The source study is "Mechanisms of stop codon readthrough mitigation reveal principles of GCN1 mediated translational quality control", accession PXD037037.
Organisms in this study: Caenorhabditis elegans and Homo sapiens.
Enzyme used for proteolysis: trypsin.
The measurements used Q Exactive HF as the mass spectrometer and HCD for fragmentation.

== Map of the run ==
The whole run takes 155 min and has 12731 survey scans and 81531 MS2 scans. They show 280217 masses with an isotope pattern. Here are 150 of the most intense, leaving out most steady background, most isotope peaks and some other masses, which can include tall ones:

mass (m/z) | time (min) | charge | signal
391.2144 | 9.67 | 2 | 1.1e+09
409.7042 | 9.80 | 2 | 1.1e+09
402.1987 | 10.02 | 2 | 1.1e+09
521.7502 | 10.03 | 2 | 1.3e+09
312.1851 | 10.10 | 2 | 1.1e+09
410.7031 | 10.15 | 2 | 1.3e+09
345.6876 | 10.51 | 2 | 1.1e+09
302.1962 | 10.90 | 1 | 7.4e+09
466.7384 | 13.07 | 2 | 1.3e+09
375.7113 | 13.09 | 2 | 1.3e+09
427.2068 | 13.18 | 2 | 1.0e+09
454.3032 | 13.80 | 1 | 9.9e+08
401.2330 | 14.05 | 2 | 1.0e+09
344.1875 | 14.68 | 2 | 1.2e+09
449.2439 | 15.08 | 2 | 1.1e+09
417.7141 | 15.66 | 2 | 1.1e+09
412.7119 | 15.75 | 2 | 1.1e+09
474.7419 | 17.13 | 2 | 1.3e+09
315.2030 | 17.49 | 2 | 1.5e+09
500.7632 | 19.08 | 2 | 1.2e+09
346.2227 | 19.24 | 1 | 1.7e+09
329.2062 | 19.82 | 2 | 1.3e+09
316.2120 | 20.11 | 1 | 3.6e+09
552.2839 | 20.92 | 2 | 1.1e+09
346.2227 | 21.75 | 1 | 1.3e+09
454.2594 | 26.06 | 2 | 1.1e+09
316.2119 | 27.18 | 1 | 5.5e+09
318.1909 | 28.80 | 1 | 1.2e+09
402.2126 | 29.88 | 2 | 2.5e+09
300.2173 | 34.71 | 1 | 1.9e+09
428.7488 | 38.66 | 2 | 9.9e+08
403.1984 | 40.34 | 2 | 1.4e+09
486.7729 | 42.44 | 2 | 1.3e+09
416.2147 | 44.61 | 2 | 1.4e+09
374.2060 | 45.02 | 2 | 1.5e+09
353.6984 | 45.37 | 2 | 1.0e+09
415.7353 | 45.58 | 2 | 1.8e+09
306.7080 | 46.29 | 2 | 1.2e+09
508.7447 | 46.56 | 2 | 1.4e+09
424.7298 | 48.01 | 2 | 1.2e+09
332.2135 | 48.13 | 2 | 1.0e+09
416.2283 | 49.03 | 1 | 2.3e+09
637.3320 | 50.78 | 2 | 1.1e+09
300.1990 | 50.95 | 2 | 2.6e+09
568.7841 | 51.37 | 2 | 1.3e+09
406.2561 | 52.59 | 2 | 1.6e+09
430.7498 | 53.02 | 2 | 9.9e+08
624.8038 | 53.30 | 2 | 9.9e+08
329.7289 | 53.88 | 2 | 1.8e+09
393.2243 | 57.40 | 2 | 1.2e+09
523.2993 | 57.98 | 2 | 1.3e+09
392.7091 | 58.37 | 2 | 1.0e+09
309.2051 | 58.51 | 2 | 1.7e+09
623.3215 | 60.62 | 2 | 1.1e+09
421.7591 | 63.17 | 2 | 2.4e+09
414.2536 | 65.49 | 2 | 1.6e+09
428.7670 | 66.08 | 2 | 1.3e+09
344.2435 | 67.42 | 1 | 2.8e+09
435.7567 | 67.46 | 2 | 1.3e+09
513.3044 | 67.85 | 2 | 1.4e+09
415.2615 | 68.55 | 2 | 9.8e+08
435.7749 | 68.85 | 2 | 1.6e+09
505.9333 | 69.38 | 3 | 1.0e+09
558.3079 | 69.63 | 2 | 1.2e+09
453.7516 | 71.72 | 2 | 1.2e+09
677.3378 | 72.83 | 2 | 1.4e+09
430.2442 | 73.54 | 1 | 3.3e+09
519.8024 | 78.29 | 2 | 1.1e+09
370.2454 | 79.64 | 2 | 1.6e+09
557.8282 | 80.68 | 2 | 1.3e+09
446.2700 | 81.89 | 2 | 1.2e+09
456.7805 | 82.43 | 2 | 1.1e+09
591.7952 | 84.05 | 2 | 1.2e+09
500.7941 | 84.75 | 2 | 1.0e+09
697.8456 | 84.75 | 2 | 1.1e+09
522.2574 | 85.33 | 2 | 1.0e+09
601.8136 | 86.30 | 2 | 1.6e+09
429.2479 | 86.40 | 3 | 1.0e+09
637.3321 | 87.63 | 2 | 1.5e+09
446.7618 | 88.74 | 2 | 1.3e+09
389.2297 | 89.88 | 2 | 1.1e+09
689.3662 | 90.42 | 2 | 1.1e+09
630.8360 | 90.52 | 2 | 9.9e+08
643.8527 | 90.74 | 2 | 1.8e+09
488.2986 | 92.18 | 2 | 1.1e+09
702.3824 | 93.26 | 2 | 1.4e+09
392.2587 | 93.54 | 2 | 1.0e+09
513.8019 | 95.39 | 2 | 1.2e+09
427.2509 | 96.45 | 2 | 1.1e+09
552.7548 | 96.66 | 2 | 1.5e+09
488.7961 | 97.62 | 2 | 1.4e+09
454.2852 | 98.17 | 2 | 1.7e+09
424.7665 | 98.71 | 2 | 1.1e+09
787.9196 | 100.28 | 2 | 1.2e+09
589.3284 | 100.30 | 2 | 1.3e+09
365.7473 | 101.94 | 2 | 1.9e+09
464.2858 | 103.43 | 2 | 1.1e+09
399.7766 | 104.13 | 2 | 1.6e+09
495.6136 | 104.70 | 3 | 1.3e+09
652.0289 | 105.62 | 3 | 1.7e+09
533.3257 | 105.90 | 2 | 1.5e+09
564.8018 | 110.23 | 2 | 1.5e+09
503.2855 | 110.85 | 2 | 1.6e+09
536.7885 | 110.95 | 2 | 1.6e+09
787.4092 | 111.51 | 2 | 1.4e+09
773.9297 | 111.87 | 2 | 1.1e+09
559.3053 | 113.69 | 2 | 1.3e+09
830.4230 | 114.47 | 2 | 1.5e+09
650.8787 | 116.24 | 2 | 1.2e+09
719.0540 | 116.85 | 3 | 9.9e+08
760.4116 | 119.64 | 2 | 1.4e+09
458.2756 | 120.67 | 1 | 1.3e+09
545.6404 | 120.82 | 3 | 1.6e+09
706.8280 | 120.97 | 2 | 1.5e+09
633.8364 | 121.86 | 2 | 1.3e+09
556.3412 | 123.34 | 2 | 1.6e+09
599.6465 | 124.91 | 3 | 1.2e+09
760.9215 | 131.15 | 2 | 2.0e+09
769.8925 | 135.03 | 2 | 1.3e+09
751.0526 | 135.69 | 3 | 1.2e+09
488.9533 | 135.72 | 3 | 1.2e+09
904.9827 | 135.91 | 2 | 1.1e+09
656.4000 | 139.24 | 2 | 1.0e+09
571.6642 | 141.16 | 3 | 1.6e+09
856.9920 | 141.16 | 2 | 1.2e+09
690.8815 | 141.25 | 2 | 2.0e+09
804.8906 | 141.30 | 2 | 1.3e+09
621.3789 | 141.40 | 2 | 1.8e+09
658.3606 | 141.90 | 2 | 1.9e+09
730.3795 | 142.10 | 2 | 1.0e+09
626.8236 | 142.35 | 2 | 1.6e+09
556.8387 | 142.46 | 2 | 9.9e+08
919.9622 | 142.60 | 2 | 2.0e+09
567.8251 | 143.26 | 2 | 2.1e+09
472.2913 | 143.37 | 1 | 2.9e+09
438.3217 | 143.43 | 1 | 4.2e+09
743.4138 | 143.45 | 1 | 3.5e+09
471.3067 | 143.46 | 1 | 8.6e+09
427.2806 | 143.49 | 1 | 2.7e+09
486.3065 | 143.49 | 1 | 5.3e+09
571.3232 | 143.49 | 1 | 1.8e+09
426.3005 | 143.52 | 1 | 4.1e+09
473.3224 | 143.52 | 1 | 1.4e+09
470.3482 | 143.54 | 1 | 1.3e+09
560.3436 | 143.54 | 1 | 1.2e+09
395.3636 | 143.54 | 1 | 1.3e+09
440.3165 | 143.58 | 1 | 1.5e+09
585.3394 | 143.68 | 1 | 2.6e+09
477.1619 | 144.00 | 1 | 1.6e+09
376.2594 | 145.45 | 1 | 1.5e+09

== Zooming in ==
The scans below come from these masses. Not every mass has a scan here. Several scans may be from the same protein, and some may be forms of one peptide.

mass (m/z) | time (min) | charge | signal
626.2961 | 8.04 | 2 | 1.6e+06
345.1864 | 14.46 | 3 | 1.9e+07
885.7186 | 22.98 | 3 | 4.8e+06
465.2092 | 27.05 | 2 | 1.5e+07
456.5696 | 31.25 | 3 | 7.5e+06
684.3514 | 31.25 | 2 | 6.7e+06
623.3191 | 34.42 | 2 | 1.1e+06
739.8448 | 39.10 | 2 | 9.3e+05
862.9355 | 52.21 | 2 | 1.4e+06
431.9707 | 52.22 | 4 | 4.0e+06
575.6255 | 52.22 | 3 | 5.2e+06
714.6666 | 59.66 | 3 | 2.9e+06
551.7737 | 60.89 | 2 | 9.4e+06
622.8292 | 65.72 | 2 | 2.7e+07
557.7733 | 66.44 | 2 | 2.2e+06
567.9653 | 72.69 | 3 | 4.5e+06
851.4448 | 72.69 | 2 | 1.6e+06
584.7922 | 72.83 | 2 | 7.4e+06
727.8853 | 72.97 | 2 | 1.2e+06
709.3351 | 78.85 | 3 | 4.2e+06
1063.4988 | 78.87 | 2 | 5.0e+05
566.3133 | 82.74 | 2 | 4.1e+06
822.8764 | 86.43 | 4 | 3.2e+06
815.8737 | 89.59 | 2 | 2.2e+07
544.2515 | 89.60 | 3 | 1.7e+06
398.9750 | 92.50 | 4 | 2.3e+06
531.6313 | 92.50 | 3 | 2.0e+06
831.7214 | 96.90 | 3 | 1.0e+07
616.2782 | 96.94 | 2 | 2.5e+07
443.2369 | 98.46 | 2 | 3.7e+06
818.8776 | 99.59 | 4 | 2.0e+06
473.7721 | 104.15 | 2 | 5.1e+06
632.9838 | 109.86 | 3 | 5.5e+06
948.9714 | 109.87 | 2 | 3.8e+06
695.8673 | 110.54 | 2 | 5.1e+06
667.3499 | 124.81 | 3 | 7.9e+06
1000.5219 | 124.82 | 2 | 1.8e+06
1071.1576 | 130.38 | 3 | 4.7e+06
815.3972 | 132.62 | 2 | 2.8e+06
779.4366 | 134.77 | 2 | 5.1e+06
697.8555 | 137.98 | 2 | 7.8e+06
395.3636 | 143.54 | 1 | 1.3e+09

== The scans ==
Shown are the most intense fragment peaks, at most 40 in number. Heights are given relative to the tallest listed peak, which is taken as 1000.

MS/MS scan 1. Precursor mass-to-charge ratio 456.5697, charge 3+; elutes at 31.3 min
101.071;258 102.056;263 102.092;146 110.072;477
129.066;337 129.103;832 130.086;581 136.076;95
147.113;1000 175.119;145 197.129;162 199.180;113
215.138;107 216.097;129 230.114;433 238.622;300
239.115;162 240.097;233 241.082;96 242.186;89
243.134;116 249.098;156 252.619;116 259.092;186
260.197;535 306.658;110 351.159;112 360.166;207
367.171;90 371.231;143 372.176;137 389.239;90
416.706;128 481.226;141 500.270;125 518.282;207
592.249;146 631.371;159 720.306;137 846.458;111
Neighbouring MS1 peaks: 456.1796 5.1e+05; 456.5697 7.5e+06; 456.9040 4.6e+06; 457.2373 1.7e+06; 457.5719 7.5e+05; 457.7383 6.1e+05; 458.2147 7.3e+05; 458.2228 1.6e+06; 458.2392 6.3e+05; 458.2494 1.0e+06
Ranked matches:
- QQQHSQLEELK (confidence 99%)
From: MYOsin heavy chain structural genes (myo-5, Q21000)
Fragment ions: 101.071 a1; 102.056 imm(E); 110.072 imm(H); 129.103 y1-H2O; 130.086 y1-NH3; 147.113 y1; 215.138 int LE-CO; 216.097 int SQ; 239.115 b2-H2O; 240.097 b2-NH3; 241.082 int EE-H2O; 242.186 y2-H2O; 243.134 int LE; 252.619 b4-H2O²⁺; 259.092 int EE; 260.197 y2; 360.166 b6-H2O²⁺; 367.171 b3-H2O; 371.231 y3-H2O; 372.176 int LEE; 389.239 y3; 416.706 b7-H2O²⁺; 481.226 b8-H2O²⁺; 500.270 y4-H2O; 518.282 y4; 592.249 b5-NH3; 631.371 y5; 720.306 b6-NH3; 846.458 y7

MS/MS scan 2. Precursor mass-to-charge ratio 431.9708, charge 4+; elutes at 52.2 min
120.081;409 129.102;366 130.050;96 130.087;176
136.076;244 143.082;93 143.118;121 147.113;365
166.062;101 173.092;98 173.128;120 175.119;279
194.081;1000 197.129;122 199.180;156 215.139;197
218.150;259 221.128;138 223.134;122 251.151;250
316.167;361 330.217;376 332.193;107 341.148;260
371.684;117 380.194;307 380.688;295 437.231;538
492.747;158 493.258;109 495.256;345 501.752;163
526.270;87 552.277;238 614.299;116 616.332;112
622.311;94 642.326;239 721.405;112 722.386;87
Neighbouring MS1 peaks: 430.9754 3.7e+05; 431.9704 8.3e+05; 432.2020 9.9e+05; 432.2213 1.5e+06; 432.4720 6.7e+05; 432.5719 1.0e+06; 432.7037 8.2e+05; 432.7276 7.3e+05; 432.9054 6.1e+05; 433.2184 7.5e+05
Ranked matches:
- IHELETELEGENRR (confidence 99%)
From: MYOsin heavy chain structural genes (myo-5, Q21000)
Fragment ions: 175.119 y1; 223.134 y3²⁺; 251.151 b2; 316.167 y5²⁺; 371.684 y6-H2O²⁺; 380.194 b3; 380.688 y6²⁺; 437.231 y7²⁺; 492.747 y8-H2O²⁺; 501.752 y8²⁺; 552.277 y9²⁺; 614.299 y5-NH3

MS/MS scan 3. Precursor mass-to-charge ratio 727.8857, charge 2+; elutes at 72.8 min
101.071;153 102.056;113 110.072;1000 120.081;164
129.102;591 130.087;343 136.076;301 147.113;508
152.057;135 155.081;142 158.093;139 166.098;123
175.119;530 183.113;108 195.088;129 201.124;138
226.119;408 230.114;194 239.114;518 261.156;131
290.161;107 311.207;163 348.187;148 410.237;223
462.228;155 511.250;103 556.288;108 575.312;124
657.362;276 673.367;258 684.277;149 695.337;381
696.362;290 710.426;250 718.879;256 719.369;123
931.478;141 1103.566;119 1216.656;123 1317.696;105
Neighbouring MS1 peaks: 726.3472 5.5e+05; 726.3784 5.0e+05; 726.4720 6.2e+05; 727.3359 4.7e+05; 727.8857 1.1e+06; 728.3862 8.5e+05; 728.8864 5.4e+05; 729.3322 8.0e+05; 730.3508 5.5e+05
Ranked matches:
- HTLDGAATLLNSNK (confidence 99%)
From: MOB-like protein phocein (mob-4, P34349)
Fragment ions: 110.072 imm(H); 129.102 y1-H2O; 130.087 y1-NH3; 147.113 y1; 239.114 b2; 261.156 y2; 348.187 y3; 462.228 y4; 575.312 y5; 718.879 precursor-H2O²⁺; 719.369 precursor-NH3²⁺; 1103.566 y11; 1216.656 y12; 1317.696 y13

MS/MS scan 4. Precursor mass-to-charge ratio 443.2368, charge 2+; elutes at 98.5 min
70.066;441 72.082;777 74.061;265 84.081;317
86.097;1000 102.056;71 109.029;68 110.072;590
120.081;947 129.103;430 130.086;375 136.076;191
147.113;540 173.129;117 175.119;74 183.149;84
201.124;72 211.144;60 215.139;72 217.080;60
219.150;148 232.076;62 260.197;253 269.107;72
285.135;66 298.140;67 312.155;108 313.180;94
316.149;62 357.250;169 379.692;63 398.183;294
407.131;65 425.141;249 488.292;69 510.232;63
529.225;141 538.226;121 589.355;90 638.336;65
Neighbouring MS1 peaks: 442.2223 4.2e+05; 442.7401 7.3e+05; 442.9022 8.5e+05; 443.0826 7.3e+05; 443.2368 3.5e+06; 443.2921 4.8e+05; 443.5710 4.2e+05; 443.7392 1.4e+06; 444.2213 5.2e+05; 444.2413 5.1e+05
Ranked matches:
- (+42.01)-AFHMPLK (confidence 99%)
From: Cell death abnormality protein 12 (ced-12, Q8STE5)
Fragment ions: 70.066 imm(P); 84.081 imm(K-NH3); 86.097 imm(L/I); 110.072 imm(H); 120.081 imm(F); 129.103 y1-H2O; 130.086 y1-NH3; 147.113 y1; 183.149 int PL-CO; 211.144 int PL; 260.197 y2; 269.107 int HM; 285.135 int FH; 313.180 y5²⁺; 357.250 y3; 398.183 b3; 488.292 y4; 529.225 b4

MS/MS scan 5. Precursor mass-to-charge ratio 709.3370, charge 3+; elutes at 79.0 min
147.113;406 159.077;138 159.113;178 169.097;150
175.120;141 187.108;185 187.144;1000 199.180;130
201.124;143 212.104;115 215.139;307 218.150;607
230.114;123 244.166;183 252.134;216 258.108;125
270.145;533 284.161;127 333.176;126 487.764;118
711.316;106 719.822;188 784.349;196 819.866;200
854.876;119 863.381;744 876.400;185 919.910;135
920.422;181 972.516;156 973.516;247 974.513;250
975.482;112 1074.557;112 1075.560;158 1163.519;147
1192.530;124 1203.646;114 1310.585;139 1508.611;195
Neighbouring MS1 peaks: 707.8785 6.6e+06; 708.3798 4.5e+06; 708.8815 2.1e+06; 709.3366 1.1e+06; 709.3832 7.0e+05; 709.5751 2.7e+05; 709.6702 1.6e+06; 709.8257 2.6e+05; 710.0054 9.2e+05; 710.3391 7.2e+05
Ranked matches:
- VSTISAEQFNEMRGNEDAK (confidence 99%)
From: La-related protein 1 (larp-1, D5MCN2)
Fragment ions: 147.113 y1; 159.077 int SA; 159.113 a2; 169.097 b2-H2O; 187.108 b2; 187.144 int TI-CO; 201.124 y2-NH3; 215.139 int TI; 218.150 y2; 230.114 int EQ-CO; 258.108 int EQ; 270.145 b3-H2O; 333.176 y3; 711.316 y12-NH3²⁺; 719.822 y12²⁺; 784.349 y13²⁺; 819.866 y14²⁺; 854.876 y15-NH3²⁺; 863.381 y15²⁺; 919.910 y16²⁺; 920.422 y8; 1163.519 y10; 1310.585 y11

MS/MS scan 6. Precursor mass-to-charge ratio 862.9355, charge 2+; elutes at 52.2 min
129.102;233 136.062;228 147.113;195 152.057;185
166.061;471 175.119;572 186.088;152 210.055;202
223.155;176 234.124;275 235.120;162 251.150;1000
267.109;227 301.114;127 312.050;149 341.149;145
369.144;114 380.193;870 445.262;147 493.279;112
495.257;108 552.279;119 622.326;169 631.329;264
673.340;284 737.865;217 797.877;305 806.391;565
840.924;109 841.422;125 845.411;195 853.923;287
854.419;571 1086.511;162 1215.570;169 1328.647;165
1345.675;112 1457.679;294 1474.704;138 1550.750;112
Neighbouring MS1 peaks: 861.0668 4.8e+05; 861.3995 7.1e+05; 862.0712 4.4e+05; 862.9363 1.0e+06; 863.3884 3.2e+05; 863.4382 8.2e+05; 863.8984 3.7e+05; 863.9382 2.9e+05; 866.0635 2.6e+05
The same neutral mass as scan 2, at another charge and at about the same time. Shared peaks include that scan's b2, b3, y1 and y9²⁺.
Ranked matches:
- IHELETELEGENRR (confidence 99%)
From: MYOsin heavy chain structural genes (myo-5, Q21000)
Fragment ions: 175.119 y1; 223.155 a2; 251.150 b2; 267.109 int HE; 301.114 int GEN; 380.193 b3; 445.262 y3; 493.279 b4; 552.279 y9²⁺; 622.326 b5; 631.329 y5; 673.340 y11²⁺; 737.865 y12²⁺; 797.877 y13-NH3²⁺; 806.391 y13²⁺; 853.923 precursor-H2O²⁺; 854.419 precursor-NH3²⁺; 1086.511 y9-NH3; 1215.570 y10-NH3; 1328.647 y11-NH3; 1345.675 y11; 1457.679 y12-NH3; 1474.704 y12; 1550.750 b13

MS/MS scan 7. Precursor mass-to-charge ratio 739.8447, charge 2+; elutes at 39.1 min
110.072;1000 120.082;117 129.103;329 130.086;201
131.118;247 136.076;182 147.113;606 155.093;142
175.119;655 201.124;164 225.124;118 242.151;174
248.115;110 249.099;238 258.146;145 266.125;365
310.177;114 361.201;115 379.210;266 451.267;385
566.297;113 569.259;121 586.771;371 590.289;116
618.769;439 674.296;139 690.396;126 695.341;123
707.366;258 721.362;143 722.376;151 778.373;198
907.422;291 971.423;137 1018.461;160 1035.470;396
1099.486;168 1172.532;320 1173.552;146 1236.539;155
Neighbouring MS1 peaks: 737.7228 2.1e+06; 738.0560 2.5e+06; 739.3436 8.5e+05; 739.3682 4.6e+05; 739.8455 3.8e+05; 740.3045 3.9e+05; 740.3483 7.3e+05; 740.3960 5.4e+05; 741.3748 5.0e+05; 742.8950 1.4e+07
Ranked matches:
- LQHQEM(+15.99)EDYLR picked at isotope +1 (confidence 90%)
Fragment ions: 110.072 imm(H); 136.076 imm(Y); 175.119 y1; 225.124 b2-NH3; 242.151 b2; 266.125 int QH; 361.201 b3-H2O; 379.210 b3; 451.267 y3; 566.297 y4; 586.771 y9-CH4SO²⁺; 618.769 y9²⁺; 674.296 y10-NH3²⁺; 695.341 y5; 778.373 y6-CH4SO; 907.422 y7-CH4SO; 971.423 y7; 1099.486 y8; 1172.532 y9-CH4SO; 1236.539 y9

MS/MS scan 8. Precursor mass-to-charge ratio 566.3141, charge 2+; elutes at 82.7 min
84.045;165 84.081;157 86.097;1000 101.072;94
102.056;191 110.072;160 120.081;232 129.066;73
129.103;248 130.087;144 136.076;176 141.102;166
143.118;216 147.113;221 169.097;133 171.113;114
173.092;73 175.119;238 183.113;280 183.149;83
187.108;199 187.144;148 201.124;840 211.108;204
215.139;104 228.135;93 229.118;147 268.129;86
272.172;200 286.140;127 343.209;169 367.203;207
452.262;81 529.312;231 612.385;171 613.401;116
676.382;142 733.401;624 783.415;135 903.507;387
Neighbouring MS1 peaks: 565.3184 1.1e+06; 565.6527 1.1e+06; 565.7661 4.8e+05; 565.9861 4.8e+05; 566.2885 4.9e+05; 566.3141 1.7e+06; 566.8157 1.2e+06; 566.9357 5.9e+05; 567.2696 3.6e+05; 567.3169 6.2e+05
Ranked matches:
- EVGLGFK(+58.01)APR (confidence 75%)
From: Small ribosomal subunit protein uS17 (rps-11, Q20206), if the peptide is right
Fragment ions: 84.045 imm(E-H2O); 86.097 imm(L/I); 102.056 a1; 120.081 imm(F); 141.102 int AP-CO; 143.118 int GL-CO; 169.097 int AP; 171.113 int GL; 175.119 y1; 201.124 a2; 211.108 b2-H2O; 228.135 int GLG; 229.118 b2; 268.129 b3-H2O; 272.172 y2; 286.140 b3; 343.209 y3; 367.203 y6²⁺; 452.262 y8²⁺; 529.312 y4; 676.382 y5; 733.401 y6; 903.507 y8

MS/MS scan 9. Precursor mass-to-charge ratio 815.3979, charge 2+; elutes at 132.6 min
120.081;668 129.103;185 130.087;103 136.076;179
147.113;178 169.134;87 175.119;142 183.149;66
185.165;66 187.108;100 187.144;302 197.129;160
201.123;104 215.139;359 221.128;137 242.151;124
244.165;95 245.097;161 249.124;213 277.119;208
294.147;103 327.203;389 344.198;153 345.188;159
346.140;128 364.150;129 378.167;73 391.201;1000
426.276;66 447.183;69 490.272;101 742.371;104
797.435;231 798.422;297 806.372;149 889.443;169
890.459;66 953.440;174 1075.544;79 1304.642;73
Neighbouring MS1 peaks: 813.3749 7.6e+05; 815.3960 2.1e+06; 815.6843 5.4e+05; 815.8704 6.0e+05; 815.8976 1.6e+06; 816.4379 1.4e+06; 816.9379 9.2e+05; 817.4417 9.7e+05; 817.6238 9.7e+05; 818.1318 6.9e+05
Ranked matches:
- LTFESVFGGSDVPM(+15.99)K (confidence 95%)
From: DRBM domain-containing protein (rde-4, G5EBF5)
Fragment ions: 120.081 imm(F); 129.103 y1-H2O; 130.087 y1-NH3; 147.113 y1; 187.108 int SV; 187.144 a2; 197.129 b2-H2O; 215.139 b2; 221.128 int TF-CO; 245.097 int PM(+15.99); 249.124 int TF; 277.119 y2-NH3; 294.147 y2; 327.203 y3-CH4SO; 344.198 b3-H2O; 346.140 int FES-H2O; 364.150 int FES; 378.167 int TFE; 391.201 y3; 490.272 y4; 742.371 y8-CH4SO; 806.372 y8; 889.443 y9-CH4SO; 953.440 y9; 1075.544 y11-CH4SO

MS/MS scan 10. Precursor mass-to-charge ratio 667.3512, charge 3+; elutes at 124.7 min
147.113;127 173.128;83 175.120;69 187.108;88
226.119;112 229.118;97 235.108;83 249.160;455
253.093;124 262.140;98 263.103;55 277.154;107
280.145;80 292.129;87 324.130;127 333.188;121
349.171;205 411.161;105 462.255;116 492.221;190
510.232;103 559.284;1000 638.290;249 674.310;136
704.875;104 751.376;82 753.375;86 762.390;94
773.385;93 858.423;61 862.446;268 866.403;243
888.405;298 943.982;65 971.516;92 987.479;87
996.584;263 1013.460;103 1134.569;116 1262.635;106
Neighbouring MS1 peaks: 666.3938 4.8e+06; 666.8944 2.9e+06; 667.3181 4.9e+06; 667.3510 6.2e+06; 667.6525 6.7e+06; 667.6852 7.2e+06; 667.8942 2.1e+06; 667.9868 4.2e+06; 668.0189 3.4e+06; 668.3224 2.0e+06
Ranked matches:
- LYSIDDRTGLIYQISDK (confidence 99%)
From: Apyrase apy-1 (apy-1, Q19202)
Fragment ions: 147.113 y1; 229.118 int ID; 249.160 a2; 262.140 y2; 277.154 b2; 292.129 int YQ; 349.171 y3; 462.255 y4; 559.284 b10-NH3²⁺; 704.875 y12²⁺; 753.375 y6; 762.390 y13²⁺; 862.446 y15²⁺; 943.982 y16²⁺; 1134.569 b10

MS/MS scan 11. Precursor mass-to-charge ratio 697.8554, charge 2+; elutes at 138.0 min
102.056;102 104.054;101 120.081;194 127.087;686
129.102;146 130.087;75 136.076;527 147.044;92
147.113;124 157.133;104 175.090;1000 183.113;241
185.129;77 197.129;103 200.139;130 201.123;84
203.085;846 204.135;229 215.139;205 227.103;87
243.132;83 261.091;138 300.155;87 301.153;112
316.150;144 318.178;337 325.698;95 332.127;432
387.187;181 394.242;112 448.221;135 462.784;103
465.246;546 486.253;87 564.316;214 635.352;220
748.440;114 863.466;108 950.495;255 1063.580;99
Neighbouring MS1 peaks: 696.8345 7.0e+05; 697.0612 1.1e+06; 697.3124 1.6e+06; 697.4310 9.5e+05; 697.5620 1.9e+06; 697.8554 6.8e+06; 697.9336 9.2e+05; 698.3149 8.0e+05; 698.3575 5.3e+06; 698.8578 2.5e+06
Ranked matches:
- AMELSDLAVFNGK (confidence 99%)
From: Apyrase apy-1 (apy-1, Q19202)
Fragment ions: 102.056 imm(E); 104.054 imm(M); 120.081 imm(F); 129.102 y1-H2O; 130.087 y1-NH3; 147.113 y1; 157.133 int LA-CO; 175.090 a2; 183.113 int LS-H2O; 185.129 int LA; 201.123 int LS; 203.085 b2; 204.135 y2; 215.139 int EL-CO; 243.132 int EL; 261.091 int ME; 300.155 int DLA; 301.153 y3-NH3; 316.150 int LSD; 318.178 y3; 332.127 b3; 387.187 int SDLA; 448.221 y4-NH3; 465.246 y4; 564.316 y5; 635.352 y6; 748.440 y7; 863.466 y8; 950.495 y9; 1063.580 y10

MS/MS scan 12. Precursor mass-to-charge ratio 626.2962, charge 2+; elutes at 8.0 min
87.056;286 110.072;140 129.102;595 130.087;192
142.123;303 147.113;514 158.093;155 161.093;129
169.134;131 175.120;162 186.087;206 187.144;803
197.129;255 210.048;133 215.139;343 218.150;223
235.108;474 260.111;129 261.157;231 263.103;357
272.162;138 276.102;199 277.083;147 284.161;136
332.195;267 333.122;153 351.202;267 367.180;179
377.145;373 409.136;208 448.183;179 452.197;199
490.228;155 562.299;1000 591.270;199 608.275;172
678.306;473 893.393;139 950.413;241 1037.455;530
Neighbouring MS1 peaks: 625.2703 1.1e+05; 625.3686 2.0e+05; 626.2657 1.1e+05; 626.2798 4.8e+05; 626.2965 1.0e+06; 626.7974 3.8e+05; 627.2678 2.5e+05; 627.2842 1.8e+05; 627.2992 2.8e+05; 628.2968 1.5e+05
Ranked matches:
- LTSGSQSTNDNK (confidence 99%)
From: La-related protein 1 (larp-1, D5MCN2)
Fragment ions: 87.056 imm(N); 129.102 y1-H2O; 130.087 y1-NH3; 147.113 y1; 187.144 a2; 197.129 b2-H2O; 215.139 b2; 261.157 y2; 284.161 b3-H2O; 490.228 y4; 591.270 y5; 678.306 y6; 893.393 y8; 950.413 y9; 1037.455 y10

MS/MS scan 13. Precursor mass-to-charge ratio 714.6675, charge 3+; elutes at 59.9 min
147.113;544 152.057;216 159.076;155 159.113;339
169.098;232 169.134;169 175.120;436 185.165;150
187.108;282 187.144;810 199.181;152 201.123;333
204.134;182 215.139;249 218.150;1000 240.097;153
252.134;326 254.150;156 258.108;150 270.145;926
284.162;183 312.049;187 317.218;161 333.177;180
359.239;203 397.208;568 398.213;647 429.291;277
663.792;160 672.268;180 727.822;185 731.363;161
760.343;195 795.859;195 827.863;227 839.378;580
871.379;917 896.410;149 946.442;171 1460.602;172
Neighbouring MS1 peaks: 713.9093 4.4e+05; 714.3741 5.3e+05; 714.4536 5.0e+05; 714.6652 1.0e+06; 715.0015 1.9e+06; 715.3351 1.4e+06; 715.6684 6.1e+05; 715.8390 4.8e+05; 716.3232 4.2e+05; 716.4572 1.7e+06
Against scan 5, the neutral mass is about 15.99 Da heavier. The peaks in common include scan 5's b2, y1, y2 and y3. Shifted by that mass, divided by the ion's charge: that scan's y12²⁺ to 727.822, y14²⁺ to 827.863, y15²⁺ to 871.379.
Ranked matches:
- VSTISAEQFNEM(+15.99)RGNEDAK (confidence 90%)
From: La-related protein 1 (larp-1, D5MCN2)
Fragment ions: 147.113 y1; 159.076 int SA; 159.113 a2; 169.098 b2-H2O; 187.108 b2; 187.144 int TI-CO; 201.123 y2-NH3; 215.139 int TI; 218.150 y2; 240.097 int EQ-H2O; 258.108 int EQ; 270.145 b3-H2O; 333.177 y3; 663.792 y11²⁺; 727.822 y12²⁺; 795.859 y14-CH4SO²⁺; 827.863 y14²⁺; 839.378 y15-CH4SO²⁺; 871.379 y15²⁺; 896.410 b16-H2O²⁺

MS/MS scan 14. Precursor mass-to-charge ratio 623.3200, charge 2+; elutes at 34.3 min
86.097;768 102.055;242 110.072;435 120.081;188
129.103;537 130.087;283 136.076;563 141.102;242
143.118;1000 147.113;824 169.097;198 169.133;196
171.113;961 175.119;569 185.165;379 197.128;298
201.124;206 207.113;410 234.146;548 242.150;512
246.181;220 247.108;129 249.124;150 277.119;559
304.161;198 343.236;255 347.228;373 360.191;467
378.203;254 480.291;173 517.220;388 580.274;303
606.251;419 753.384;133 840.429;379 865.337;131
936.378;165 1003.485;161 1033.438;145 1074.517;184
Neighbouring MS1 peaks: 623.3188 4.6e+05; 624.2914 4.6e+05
Ranked matches:
- GIAYSGTDHPVK picked at isotope +1 (confidence 99%)
From: NUP160 middle TPR domain-containing protein (npp-6, Q8T8M4)
Fragment ions: 86.097 imm(L/I); 110.072 imm(H); 129.103 y1-H2O; 130.087 y1-NH3; 136.076 imm(Y); 143.118 a2; 147.113 y1; 169.133 int PV-CO; 171.113 b2; 197.128 int PV; 242.150 b3; 246.181 y2; 343.236 y3; 480.291 y4; 753.384 y7; 840.429 y8; 1003.485 y9; 1074.517 y10

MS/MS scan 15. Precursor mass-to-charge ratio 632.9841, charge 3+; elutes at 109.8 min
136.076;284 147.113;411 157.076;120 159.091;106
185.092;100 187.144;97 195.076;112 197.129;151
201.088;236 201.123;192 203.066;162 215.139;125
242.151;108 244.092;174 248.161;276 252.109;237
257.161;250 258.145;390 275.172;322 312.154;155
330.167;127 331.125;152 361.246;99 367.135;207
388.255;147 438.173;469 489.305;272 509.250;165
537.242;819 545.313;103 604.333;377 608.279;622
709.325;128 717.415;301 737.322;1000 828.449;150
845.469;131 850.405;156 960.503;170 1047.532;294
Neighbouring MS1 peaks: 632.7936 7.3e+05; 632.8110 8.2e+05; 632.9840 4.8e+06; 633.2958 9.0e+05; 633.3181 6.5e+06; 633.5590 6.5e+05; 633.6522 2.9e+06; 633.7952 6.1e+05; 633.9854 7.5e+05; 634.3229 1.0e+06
Ranked matches:
- HNDAVAELSDQLDTIQK (confidence 99%)
From: MYOsin heavy chain structural genes (myo-5, Q21000)
Fragment ions: 147.113 y1; 187.144 int TI-CO; 197.129 int TI-H2O; 201.088 int AE; 201.123 int LS; 203.066 int SD; 215.139 int TI; 242.151 int QL; 244.092 int DQ; 252.109 b2; 257.161 y2-H2O; 258.145 y2-NH3; 275.172 y2; 312.154 int ELS-H2O; 330.167 int ELS; 331.125 int SDQ; 367.135 b3; 388.255 y3; 438.173 b4; 489.305 y4; 509.250 a5; 537.242 b5; 604.333 y5; 608.279 b6; 709.325 a7; 717.415 y6; 737.322 b7; 828.449 y7-NH3; 845.469 y7; 850.405 b8; 960.503 y8; 1047.532 y9

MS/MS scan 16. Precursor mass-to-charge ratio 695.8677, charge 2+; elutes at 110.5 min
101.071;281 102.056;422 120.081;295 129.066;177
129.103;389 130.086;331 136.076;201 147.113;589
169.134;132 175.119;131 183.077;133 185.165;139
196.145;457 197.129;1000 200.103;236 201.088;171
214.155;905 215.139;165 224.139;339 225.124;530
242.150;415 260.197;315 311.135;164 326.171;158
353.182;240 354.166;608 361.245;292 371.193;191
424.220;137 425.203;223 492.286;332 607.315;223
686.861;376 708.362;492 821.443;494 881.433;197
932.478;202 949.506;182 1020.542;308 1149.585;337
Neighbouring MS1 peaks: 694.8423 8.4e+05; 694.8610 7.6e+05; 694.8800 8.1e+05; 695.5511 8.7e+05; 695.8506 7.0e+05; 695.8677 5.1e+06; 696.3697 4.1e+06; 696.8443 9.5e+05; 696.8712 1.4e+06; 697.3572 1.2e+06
Ranked matches:
- QLEAQLTDMTLK (confidence 99%)
From: MYOsin heavy chain structural genes (myo-5, Q21000)
Fragment ions: 101.071 a1; 102.056 imm(E); 129.103 y1-H2O; 130.086 y1-NH3; 147.113 y1; 183.077 int EA-H2O; 197.129 int LT-H2O; 200.103 int AQ; 201.088 int EA; 214.155 a2; 215.139 int LT; 224.139 b2-H2O; 225.124 b2-NH3; 242.150 b2; 260.197 y2; 353.182 b3-H2O; 354.166 b3-NH3; 361.245 y3; 371.193 b3; 424.220 b4-H2O; 425.203 b4-NH3; 492.286 y4; 607.315 y5; 686.861 precursor-H2O²⁺; 708.362 y6; 821.443 y7; 881.433 b8-H2O; 932.478 y8-NH3; 949.506 y8; 1020.542 y9; 1149.585 y10

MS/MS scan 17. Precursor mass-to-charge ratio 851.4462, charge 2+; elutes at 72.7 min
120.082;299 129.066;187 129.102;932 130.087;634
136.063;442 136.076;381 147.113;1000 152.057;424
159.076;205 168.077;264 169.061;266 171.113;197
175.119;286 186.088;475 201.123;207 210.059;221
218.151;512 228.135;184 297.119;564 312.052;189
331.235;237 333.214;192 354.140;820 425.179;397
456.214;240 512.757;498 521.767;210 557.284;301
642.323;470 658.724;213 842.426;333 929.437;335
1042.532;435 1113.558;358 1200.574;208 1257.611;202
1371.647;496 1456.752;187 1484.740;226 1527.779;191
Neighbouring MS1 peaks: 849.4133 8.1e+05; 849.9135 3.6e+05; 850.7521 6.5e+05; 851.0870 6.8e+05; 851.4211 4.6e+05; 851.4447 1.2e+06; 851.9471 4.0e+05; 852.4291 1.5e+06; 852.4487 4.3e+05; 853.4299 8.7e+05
Ranked matches:
- RQIEDAESLASGNLAK (confidence 99%)
From: MYOsin heavy chain structural genes (myo-5, Q21000)
Fragment ions: 129.102 y1-H2O; 130.087 y1-NH3; 147.113 y1; 159.076 int AS; 201.123 y2-NH3; 218.151 y2; 228.135 int NL; 331.235 y3; 456.214 b8-H2O²⁺; 512.757 b9-H2O²⁺; 521.767 b9²⁺; 557.284 b10²⁺; 642.323 b5; 929.437 b8; 1042.532 b9; 1113.558 b10; 1257.611 b12; 1371.647 b13; 1456.752 a14; 1484.740 b14; 1527.779 y15-H2O

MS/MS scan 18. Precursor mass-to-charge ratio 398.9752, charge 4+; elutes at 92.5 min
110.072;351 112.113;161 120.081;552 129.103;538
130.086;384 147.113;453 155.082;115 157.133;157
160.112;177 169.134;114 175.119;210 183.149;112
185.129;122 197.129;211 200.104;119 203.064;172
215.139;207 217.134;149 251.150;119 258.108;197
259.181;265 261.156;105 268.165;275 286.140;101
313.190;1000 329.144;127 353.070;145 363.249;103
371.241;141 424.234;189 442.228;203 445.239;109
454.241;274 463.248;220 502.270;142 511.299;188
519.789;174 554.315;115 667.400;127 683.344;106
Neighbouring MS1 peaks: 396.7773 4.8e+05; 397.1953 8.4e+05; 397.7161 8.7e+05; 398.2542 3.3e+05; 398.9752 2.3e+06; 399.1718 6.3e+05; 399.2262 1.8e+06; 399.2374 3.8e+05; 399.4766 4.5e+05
Ranked matches:
- IAQELIEELNRHK (confidence 99%)
From: MYOsin heavy chain structural genes (myo-5, Q21000)
Fragment ions: 110.072 imm(H); 129.103 y1-H2O; 130.086 y1-NH3; 147.113 y1; 157.133 a2; 185.129 b2; 200.104 int AQ; 258.108 int QE; 313.190 b3; 329.144 int AQE; 442.228 b4; 454.241 y7-H2O²⁺; 463.248 y7²⁺; 519.789 y8²⁺; 554.315 y4; 667.400 y5

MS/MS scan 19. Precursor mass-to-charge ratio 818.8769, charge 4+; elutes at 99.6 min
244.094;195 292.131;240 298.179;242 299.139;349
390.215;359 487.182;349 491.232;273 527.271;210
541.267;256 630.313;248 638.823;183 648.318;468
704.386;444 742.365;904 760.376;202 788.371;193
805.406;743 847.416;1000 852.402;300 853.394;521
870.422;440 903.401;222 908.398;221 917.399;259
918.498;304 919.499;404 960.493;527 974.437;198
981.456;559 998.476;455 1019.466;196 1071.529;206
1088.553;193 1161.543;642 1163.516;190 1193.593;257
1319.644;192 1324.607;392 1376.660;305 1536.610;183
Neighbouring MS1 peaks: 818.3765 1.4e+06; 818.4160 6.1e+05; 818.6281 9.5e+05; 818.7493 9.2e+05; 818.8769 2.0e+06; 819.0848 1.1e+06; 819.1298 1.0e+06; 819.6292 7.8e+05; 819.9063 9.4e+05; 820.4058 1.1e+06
Ranked matches:
- SPINEMSSDRVVDSGSN(+0.98)GIYYQQGGTHGWK picked at isotope +2 (confidence 85%)
From: La-related protein 1 (larp-1, D5MCN2)
Fragment ions: 244.094 int NE; 292.131 int YQ; 298.179 b3; 390.215 y3; 491.232 y9-NH3²⁺; 527.271 y4; 541.267 b5; 742.365 y7; 852.402 y8-H2O; 853.394 y8-NH3; 870.422 y8; 908.398 b18-H2O²⁺; 917.399 b18²⁺; 981.456 y9-NH3; 998.476 y9; 1019.466 y19-NH3²⁺; 1161.543 y10; 1324.607 y11

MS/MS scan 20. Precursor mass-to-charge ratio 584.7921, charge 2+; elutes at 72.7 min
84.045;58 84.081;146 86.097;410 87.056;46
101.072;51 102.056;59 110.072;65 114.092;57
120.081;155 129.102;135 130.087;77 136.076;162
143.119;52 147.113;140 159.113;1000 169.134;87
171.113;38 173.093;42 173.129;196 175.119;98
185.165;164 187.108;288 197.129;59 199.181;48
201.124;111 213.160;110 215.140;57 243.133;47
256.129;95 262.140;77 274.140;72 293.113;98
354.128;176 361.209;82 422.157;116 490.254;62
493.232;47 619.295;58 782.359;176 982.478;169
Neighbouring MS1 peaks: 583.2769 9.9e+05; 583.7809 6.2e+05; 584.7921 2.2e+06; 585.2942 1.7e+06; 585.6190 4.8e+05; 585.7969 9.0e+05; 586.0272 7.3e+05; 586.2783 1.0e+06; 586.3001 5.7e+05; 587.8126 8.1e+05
Ranked matches:
- SVSIYEEVDK (confidence 99%)
From: Mitochondrial Ribosomal Protein, Small (mrps-34, Q21601)
Fragment ions: 84.045 imm(E-H2O); 84.081 imm(K-NH3); 86.097 imm(L/I); 102.056 imm(E); 129.102 y1-H2O; 130.087 y1-NH3; 136.076 imm(Y); 147.113 y1; 159.113 a2; 173.129 int SI-CO; 187.108 b2; 201.124 int SI; 256.129 b3-H2O; 262.140 y2; 274.140 b3; 293.113 int YE; 361.209 y3; 422.157 int YEE; 490.254 y4; 493.232 int SIYE; 619.295 y5; 782.359 y6; 982.478 y8

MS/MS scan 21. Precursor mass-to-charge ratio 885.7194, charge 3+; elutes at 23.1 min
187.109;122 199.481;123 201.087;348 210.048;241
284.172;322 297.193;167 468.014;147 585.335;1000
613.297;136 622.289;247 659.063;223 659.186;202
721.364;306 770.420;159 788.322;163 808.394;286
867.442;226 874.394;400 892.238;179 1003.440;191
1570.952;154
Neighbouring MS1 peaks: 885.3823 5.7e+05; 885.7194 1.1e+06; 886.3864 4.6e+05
Ranked matches:
- AELNGHVSPSNSDDNNESSSNSQHK picked at isotope +1 (confidence 90%)
From: La-related protein 1 (larp-1, D5MCN2)
Fragment ions: 187.109 int VS; 201.087 b2; 284.172 y2; 613.297 y5; 622.289 b6; 721.364 b7; 808.394 b8; 874.394 y8; 1003.440 y9

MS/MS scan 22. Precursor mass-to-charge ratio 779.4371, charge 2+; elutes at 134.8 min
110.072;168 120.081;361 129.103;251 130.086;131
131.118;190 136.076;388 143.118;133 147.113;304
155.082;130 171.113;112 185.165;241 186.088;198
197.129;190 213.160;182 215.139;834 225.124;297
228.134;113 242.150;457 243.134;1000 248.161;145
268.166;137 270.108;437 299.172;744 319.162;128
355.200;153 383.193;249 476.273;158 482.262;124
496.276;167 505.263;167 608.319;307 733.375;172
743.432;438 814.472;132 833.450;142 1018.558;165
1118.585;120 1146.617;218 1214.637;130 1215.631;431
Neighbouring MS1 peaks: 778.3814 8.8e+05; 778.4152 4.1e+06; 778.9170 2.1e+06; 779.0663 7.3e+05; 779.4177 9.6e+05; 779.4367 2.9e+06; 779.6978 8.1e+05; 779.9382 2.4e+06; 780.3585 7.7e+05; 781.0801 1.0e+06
Ranked matches:
- IQGIGAGFAPAVLDTK (confidence 99%)
From: Cysteine synthase 1 (cysl-1, Q93244)
Fragment ions: 120.081 imm(F); 129.103 y1-H2O; 130.086 y1-NH3; 147.113 y1; 186.088 int GAG; 225.124 b2-NH3; 228.134 int GIG; 242.150 b2; 248.161 y2; 268.166 int PAV; 299.172 b3; 476.273 y4; 743.432 y7; 814.472 y8; 1018.558 y10; 1146.617 y12
Probably mixed in: ELVPGDLVEVSVGDK (2+), giving 243.134 b2; 319.162 y3; 496.276 b5; 505.263 y5; 733.375 y7

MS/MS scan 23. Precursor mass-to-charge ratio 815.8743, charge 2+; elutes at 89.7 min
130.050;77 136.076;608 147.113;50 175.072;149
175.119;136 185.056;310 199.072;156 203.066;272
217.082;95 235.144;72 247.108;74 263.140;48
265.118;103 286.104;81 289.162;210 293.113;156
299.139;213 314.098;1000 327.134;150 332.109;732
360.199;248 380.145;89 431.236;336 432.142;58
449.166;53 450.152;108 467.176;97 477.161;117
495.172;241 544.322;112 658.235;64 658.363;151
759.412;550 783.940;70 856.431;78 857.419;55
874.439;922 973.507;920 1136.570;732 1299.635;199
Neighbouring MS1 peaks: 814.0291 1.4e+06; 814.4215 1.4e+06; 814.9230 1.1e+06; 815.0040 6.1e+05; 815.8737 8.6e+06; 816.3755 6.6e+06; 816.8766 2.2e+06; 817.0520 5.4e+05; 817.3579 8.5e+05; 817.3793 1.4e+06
Ranked matches:
- DSEYYVDTNIAAGGR (confidence 99%)
From: Apyrase apy-1 (apy-1, Q19202)
Fragment ions: 136.076 imm(Y); 175.072 a2; 175.119 y1; 185.056 b2-H2O; 199.072 int SE-H2O; 203.066 b2; 217.082 int SE; 235.144 int YV-CO; 263.140 int YV; 265.118 int EY-CO; 289.162 y3; 293.113 int EY; 299.139 int YY-CO; 314.098 b3-H2O; 327.134 int YY; 332.109 b3; 360.199 y4; 380.145 int SEY; 431.236 y5; 467.176 a4; 477.161 b4-H2O; 495.172 b4; 544.322 y6; 658.235 b5; 658.363 y7; 759.412 y8; 856.431 y9-H2O; 857.419 y9-NH3; 874.439 y9; 973.507 y10; 1136.570 y11; 1299.635 y12

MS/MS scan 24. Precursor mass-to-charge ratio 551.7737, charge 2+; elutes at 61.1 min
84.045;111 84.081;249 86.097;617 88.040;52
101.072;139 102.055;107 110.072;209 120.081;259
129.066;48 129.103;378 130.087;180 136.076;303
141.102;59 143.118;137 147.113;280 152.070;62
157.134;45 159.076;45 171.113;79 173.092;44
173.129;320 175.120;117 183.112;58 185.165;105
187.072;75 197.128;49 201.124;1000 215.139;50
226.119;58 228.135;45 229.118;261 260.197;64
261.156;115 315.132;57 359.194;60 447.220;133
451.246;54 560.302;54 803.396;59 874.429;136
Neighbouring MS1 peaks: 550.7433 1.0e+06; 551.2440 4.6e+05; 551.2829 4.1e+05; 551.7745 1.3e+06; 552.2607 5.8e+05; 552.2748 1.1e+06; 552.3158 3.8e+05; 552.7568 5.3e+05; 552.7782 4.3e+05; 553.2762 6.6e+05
Ranked matches:
- DIADQLGEGGK (confidence 99%)
From: MYOsin heavy chain structural genes (myo-5, Q21000)
Fragment ions: 84.045 imm(E-H2O); 84.081 imm(K-NH3); 86.097 imm(L/I); 88.040 a1; 101.072 imm(Q); 102.055 imm(E); 129.103 y1-H2O; 130.087 y1-NH3; 143.118 int LG-CO; 147.113 y1; 159.076 int AD-CO; 171.113 int LG; 187.072 int AD; 201.124 a2; 229.118 b2; 261.156 y3; 315.132 int ADQ; 447.220 y5; 560.302 y6; 803.396 y8; 874.429 y9

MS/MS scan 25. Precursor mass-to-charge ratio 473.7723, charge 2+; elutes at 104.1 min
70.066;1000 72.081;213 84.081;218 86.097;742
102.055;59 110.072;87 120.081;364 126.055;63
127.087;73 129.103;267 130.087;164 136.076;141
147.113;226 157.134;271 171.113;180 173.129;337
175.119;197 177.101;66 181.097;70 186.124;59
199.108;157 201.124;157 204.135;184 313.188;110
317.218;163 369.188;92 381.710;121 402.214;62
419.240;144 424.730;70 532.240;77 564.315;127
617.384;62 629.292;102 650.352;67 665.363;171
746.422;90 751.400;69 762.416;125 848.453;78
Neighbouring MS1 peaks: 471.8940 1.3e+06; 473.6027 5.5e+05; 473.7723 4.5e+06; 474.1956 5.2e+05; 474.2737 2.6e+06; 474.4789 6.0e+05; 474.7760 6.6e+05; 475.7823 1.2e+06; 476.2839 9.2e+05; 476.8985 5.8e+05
Ranked matches:
- SLEVVPFR (confidence 75%)
- AIPTLFER (confidence 10%)
Another sequence also explains some of the peaks.
From: Cell death abnormality protein 12 (ced-12, Q8STE5), if the peptide is right
Fragment ions (top candidate): 70.066 imm(P); 72.081 imm(V); 86.097 imm(L/I); 102.055 imm(E); 120.081 imm(F); 173.129 a2; 175.119 y1; 201.124 b2; 402.214 y3-NH3; 419.240 y3; 617.384 y5; 746.422 y6

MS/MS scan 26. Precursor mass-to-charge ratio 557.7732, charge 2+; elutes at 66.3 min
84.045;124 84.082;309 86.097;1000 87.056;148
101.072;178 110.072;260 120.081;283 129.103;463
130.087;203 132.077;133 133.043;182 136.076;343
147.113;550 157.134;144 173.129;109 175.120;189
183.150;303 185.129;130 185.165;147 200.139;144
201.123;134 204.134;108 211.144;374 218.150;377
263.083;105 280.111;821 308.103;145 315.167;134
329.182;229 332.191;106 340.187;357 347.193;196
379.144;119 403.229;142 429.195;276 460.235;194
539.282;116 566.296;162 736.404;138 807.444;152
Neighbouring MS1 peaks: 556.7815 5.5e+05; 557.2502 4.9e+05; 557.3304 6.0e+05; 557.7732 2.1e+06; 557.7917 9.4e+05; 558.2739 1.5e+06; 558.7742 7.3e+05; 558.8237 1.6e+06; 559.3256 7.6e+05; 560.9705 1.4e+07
Ranked matches:
- C(+57.02)FAGIYAQGK (confidence 99%)
From: ET module (gfi-1, Q94246)
Fragment ions: 84.045 imm(Q-NH3); 84.082 imm(K-NH3); 86.097 imm(L/I); 101.072 imm(Q); 120.081 imm(F); 129.103 y1-H2O; 130.087 y1-NH3; 133.043 a1; 136.076 imm(Y); 147.113 y1; 204.134 y2; 280.111 a2; 308.103 b2; 315.167 y3-NH3; 332.191 y3; 340.187 y6²⁺; 379.144 b3; 403.229 y4; 566.296 y5; 736.404 y7; 807.444 y8

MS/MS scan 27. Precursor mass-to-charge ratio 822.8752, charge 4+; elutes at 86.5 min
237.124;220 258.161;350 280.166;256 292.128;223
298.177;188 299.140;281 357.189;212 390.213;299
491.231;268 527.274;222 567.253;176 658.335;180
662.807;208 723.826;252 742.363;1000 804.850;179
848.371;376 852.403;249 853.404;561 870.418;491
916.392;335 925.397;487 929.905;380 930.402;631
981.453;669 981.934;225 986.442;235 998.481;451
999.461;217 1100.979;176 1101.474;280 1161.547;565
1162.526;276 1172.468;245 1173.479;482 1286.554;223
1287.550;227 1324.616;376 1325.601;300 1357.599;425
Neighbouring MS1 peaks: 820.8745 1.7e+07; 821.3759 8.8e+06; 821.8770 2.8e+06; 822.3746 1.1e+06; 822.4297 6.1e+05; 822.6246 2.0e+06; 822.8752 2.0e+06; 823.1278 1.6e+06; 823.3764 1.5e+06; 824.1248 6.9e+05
Ranked matches:
- SPINEM(+15.99)SSDRVVDSGSN(+0.98)GIYYQQGGTHGWK picked at isotope +2 (confidence 85%)
From: La-related protein 1 (larp-1, D5MCN2)
Fragment ions: 280.166 b3-H2O; 292.128 int YQ; 298.177 b3; 390.213 y3; 491.231 y9-NH3²⁺; 527.274 y4; 567.253 b10²⁺; 662.807 y11²⁺; 723.826 b13²⁺; 742.363 y7; 852.403 y8-H2O; 853.404 y8-NH3; 870.418 y8; 916.392 b18-H2O²⁺; 925.397 b18²⁺; 981.453 y9-NH3; 981.934 b19²⁺; 998.481 y9; 1161.547 y10; 1324.616 y11

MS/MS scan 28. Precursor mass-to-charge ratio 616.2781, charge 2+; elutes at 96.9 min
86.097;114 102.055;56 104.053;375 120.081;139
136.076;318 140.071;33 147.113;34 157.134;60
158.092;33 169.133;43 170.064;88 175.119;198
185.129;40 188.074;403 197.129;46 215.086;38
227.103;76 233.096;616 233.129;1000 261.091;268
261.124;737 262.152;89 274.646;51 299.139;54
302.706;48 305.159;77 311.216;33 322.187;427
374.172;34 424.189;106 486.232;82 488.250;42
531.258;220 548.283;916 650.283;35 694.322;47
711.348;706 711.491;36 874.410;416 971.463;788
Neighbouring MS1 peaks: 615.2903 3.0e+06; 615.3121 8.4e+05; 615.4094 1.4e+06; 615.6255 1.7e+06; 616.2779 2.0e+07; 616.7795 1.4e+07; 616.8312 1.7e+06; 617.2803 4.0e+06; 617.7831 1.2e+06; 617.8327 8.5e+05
Ranked matches:
- MEPYYPEFR (confidence 99%)
From: ET module (gfi-1, Q94246)
Fragment ions: 102.055 imm(E); 104.053 imm(M); 120.081 imm(F); 136.076 imm(Y); 158.092 y1-NH3; 175.119 y1; 227.103 int EP; 233.096 a2; 233.129 int PY-CO; 261.091 b2; 261.124 int PY; 274.646 y4²⁺; 305.159 y2-NH3; 322.187 y2; 374.172 int PEF; 424.189 int PYY; 486.232 y7²⁺; 531.258 y4-NH3; 548.283 y4; 650.283 int PYYPE; 694.322 y5-NH3; 711.348 y5; 874.410 y6; 971.463 y7

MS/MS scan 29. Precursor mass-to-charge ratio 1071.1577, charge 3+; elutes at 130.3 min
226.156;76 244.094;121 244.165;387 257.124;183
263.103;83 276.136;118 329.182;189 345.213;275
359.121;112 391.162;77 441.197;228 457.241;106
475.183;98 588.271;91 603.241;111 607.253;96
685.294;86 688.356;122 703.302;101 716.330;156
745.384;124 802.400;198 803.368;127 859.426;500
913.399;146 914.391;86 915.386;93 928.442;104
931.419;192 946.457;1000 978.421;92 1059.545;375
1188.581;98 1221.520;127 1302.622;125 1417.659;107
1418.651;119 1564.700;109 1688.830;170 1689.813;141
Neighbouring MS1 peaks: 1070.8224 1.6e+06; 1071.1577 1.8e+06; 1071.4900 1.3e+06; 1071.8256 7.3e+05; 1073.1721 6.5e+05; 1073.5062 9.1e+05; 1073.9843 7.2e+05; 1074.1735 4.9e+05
Ranked matches:
- SLQQSGSDQPDLDFQFDNEISGGGGSAQTPK picked at isotope +1 (confidence 99%)
From: La-related protein 1 (larp-1, D5MCN2)
Fragment ions: 226.156 y2-H2O; 244.094 int DQ; 244.165 y2; 257.124 int QQ; 263.103 int DF; 276.136 int FQ; 329.182 b3; 345.213 y3; 359.121 int DNE; 391.162 int DFQ; 441.197 int PDLD; 457.241 b4; 688.356 y7; 716.330 int PDLDFQ; 745.384 y8; 802.400 y9; 859.426 y10; 913.399 b9-H2O; 914.391 b9-NH3; 928.442 y11-H2O; 931.419 b9; 946.457 y11; 1059.545 y12; 1188.581 y13; 1302.622 y14; 1417.659 y15; 1418.651 y15 isotope; 1564.700 y16

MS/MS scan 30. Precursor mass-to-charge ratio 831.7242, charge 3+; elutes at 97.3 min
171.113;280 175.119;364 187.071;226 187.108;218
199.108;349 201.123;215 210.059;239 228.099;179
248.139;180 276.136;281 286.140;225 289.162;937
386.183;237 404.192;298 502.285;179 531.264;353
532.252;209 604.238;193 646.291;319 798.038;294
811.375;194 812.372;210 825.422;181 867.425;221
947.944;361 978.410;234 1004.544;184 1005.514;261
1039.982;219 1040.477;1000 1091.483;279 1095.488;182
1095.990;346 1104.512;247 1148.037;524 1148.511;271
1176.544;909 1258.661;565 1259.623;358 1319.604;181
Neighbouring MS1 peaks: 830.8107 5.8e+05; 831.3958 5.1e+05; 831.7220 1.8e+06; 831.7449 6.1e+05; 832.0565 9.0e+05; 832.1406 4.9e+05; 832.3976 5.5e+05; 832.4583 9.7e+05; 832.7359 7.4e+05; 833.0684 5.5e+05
Ranked matches: unknown

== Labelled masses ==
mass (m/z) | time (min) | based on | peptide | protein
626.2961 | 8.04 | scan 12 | LTSGSQSTNDNK | larp-1
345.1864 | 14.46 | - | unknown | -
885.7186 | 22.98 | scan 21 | AELNGHVSPSNSDDNNESSSNSQHK picked at isotope +1 | larp-1
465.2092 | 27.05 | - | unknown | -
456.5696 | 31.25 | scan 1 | QQQHSQLEELK | myo-5
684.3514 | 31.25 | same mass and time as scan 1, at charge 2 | QQQHSQLEELK | myo-5
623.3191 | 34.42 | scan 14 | GIAYSGTDHPVK picked at isotope +1 | npp-6
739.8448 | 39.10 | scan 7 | LQHQEM(+15.99)EDYLR picked at isotope +1 | -
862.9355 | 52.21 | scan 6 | IHELETELEGENRR | myo-5
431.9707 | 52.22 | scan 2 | IHELETELEGENRR | myo-5
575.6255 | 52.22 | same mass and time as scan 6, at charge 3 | IHELETELEGENRR | myo-5
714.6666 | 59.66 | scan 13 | VSTISAEQFNEM(+15.99)RGNEDAK | larp-1
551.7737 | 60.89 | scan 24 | DIADQLGEGGK | myo-5
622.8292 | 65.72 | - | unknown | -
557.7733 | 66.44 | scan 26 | C(+57.02)FAGIYAQGK | gfi-1
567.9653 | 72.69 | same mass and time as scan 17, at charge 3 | RQIEDAESLASGNLAK | myo-5
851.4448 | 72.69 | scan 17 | RQIEDAESLASGNLAK | myo-5
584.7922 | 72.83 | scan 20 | SVSIYEEVDK | mrps-34
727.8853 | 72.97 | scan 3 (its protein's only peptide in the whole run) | HTLDGAATLLNSNK | mob-4 (rests on one peptide)
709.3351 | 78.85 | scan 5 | VSTISAEQFNEMRGNEDAK | larp-1
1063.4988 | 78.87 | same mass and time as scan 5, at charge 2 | VSTISAEQFNEMRGNEDAK | larp-1
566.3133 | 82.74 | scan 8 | EVGLGFK(+58.01)APR (uncertain) | rps-11, if the peptide is right
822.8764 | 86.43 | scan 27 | SPINEM(+15.99)SSDRVVDSGSN(+0.98)GIYYQQGGTHGWK picked at isotope +2 | larp-1
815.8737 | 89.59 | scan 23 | DSEYYVDTNIAAGGR | apy-1
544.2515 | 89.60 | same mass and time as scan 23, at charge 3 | DSEYYVDTNIAAGGR | apy-1
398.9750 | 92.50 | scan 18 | IAQELIEELNRHK | myo-5
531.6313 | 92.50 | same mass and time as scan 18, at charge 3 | IAQELIEELNRHK | myo-5
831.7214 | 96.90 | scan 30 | unknown | -
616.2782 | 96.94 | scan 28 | MEPYYPEFR | gfi-1
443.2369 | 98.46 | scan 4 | (+42.01)-AFHMPLK | ced-12
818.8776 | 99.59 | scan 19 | SPINEMSSDRVVDSGSN(+0.98)GIYYQQGGTHGWK picked at isotope +2 | larp-1
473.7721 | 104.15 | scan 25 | SLEVVPFR (uncertain) | ced-12, if the peptide is right
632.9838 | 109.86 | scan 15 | HNDAVAELSDQLDTIQK | myo-5
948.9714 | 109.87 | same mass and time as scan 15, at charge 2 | HNDAVAELSDQLDTIQK | myo-5
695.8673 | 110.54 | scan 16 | QLEAQLTDMTLK | myo-5
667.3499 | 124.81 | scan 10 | LYSIDDRTGLIYQISDK | apy-1
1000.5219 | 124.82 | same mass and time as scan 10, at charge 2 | LYSIDDRTGLIYQISDK | apy-1
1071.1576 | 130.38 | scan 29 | SLQQSGSDQPDLDFQFDNEISGGGGSAQTPK picked at isotope +1 | larp-1
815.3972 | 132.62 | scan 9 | LTFESVFGGSDVPM(+15.99)K | rde-4
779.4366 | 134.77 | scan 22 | IQGIGAGFAPAVLDTK | cysl-1
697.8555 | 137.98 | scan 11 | AMELSDLAVFNGK | apy-1
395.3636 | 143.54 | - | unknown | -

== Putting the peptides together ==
- Scans 1, 2, 6, 15, 16, 17, 18 and 24: 7 peptides of MYOsin heavy chain structural genes (myo-5, Q21000). These scans cover residues 1071-1083, 1206-1222, 1261-1272, 1316-1326, 1521-1531, 1829-1842 and 1890-1905 of its 1974 residues.
- Scans 5, 12, 13, 19, 21, 27 and 29: 5 peptides of La-related protein 1 (larp-1, D5MCN2). These scans cover residues 228-252, 323-352, 727-738, 747-777 and 858-876 of its 1150 residues.
- Scans 10, 11 and 23: 3 peptides of Apyrase apy-1 (apy-1, Q19202). These scans cover residues 100-144 of its 355 residues.
- Scans 26 and 28: 2 peptides of ET module (gfi-1, Q94246). These scans cover residues 1162-1170 and 1493-1502 of its 2153 residues.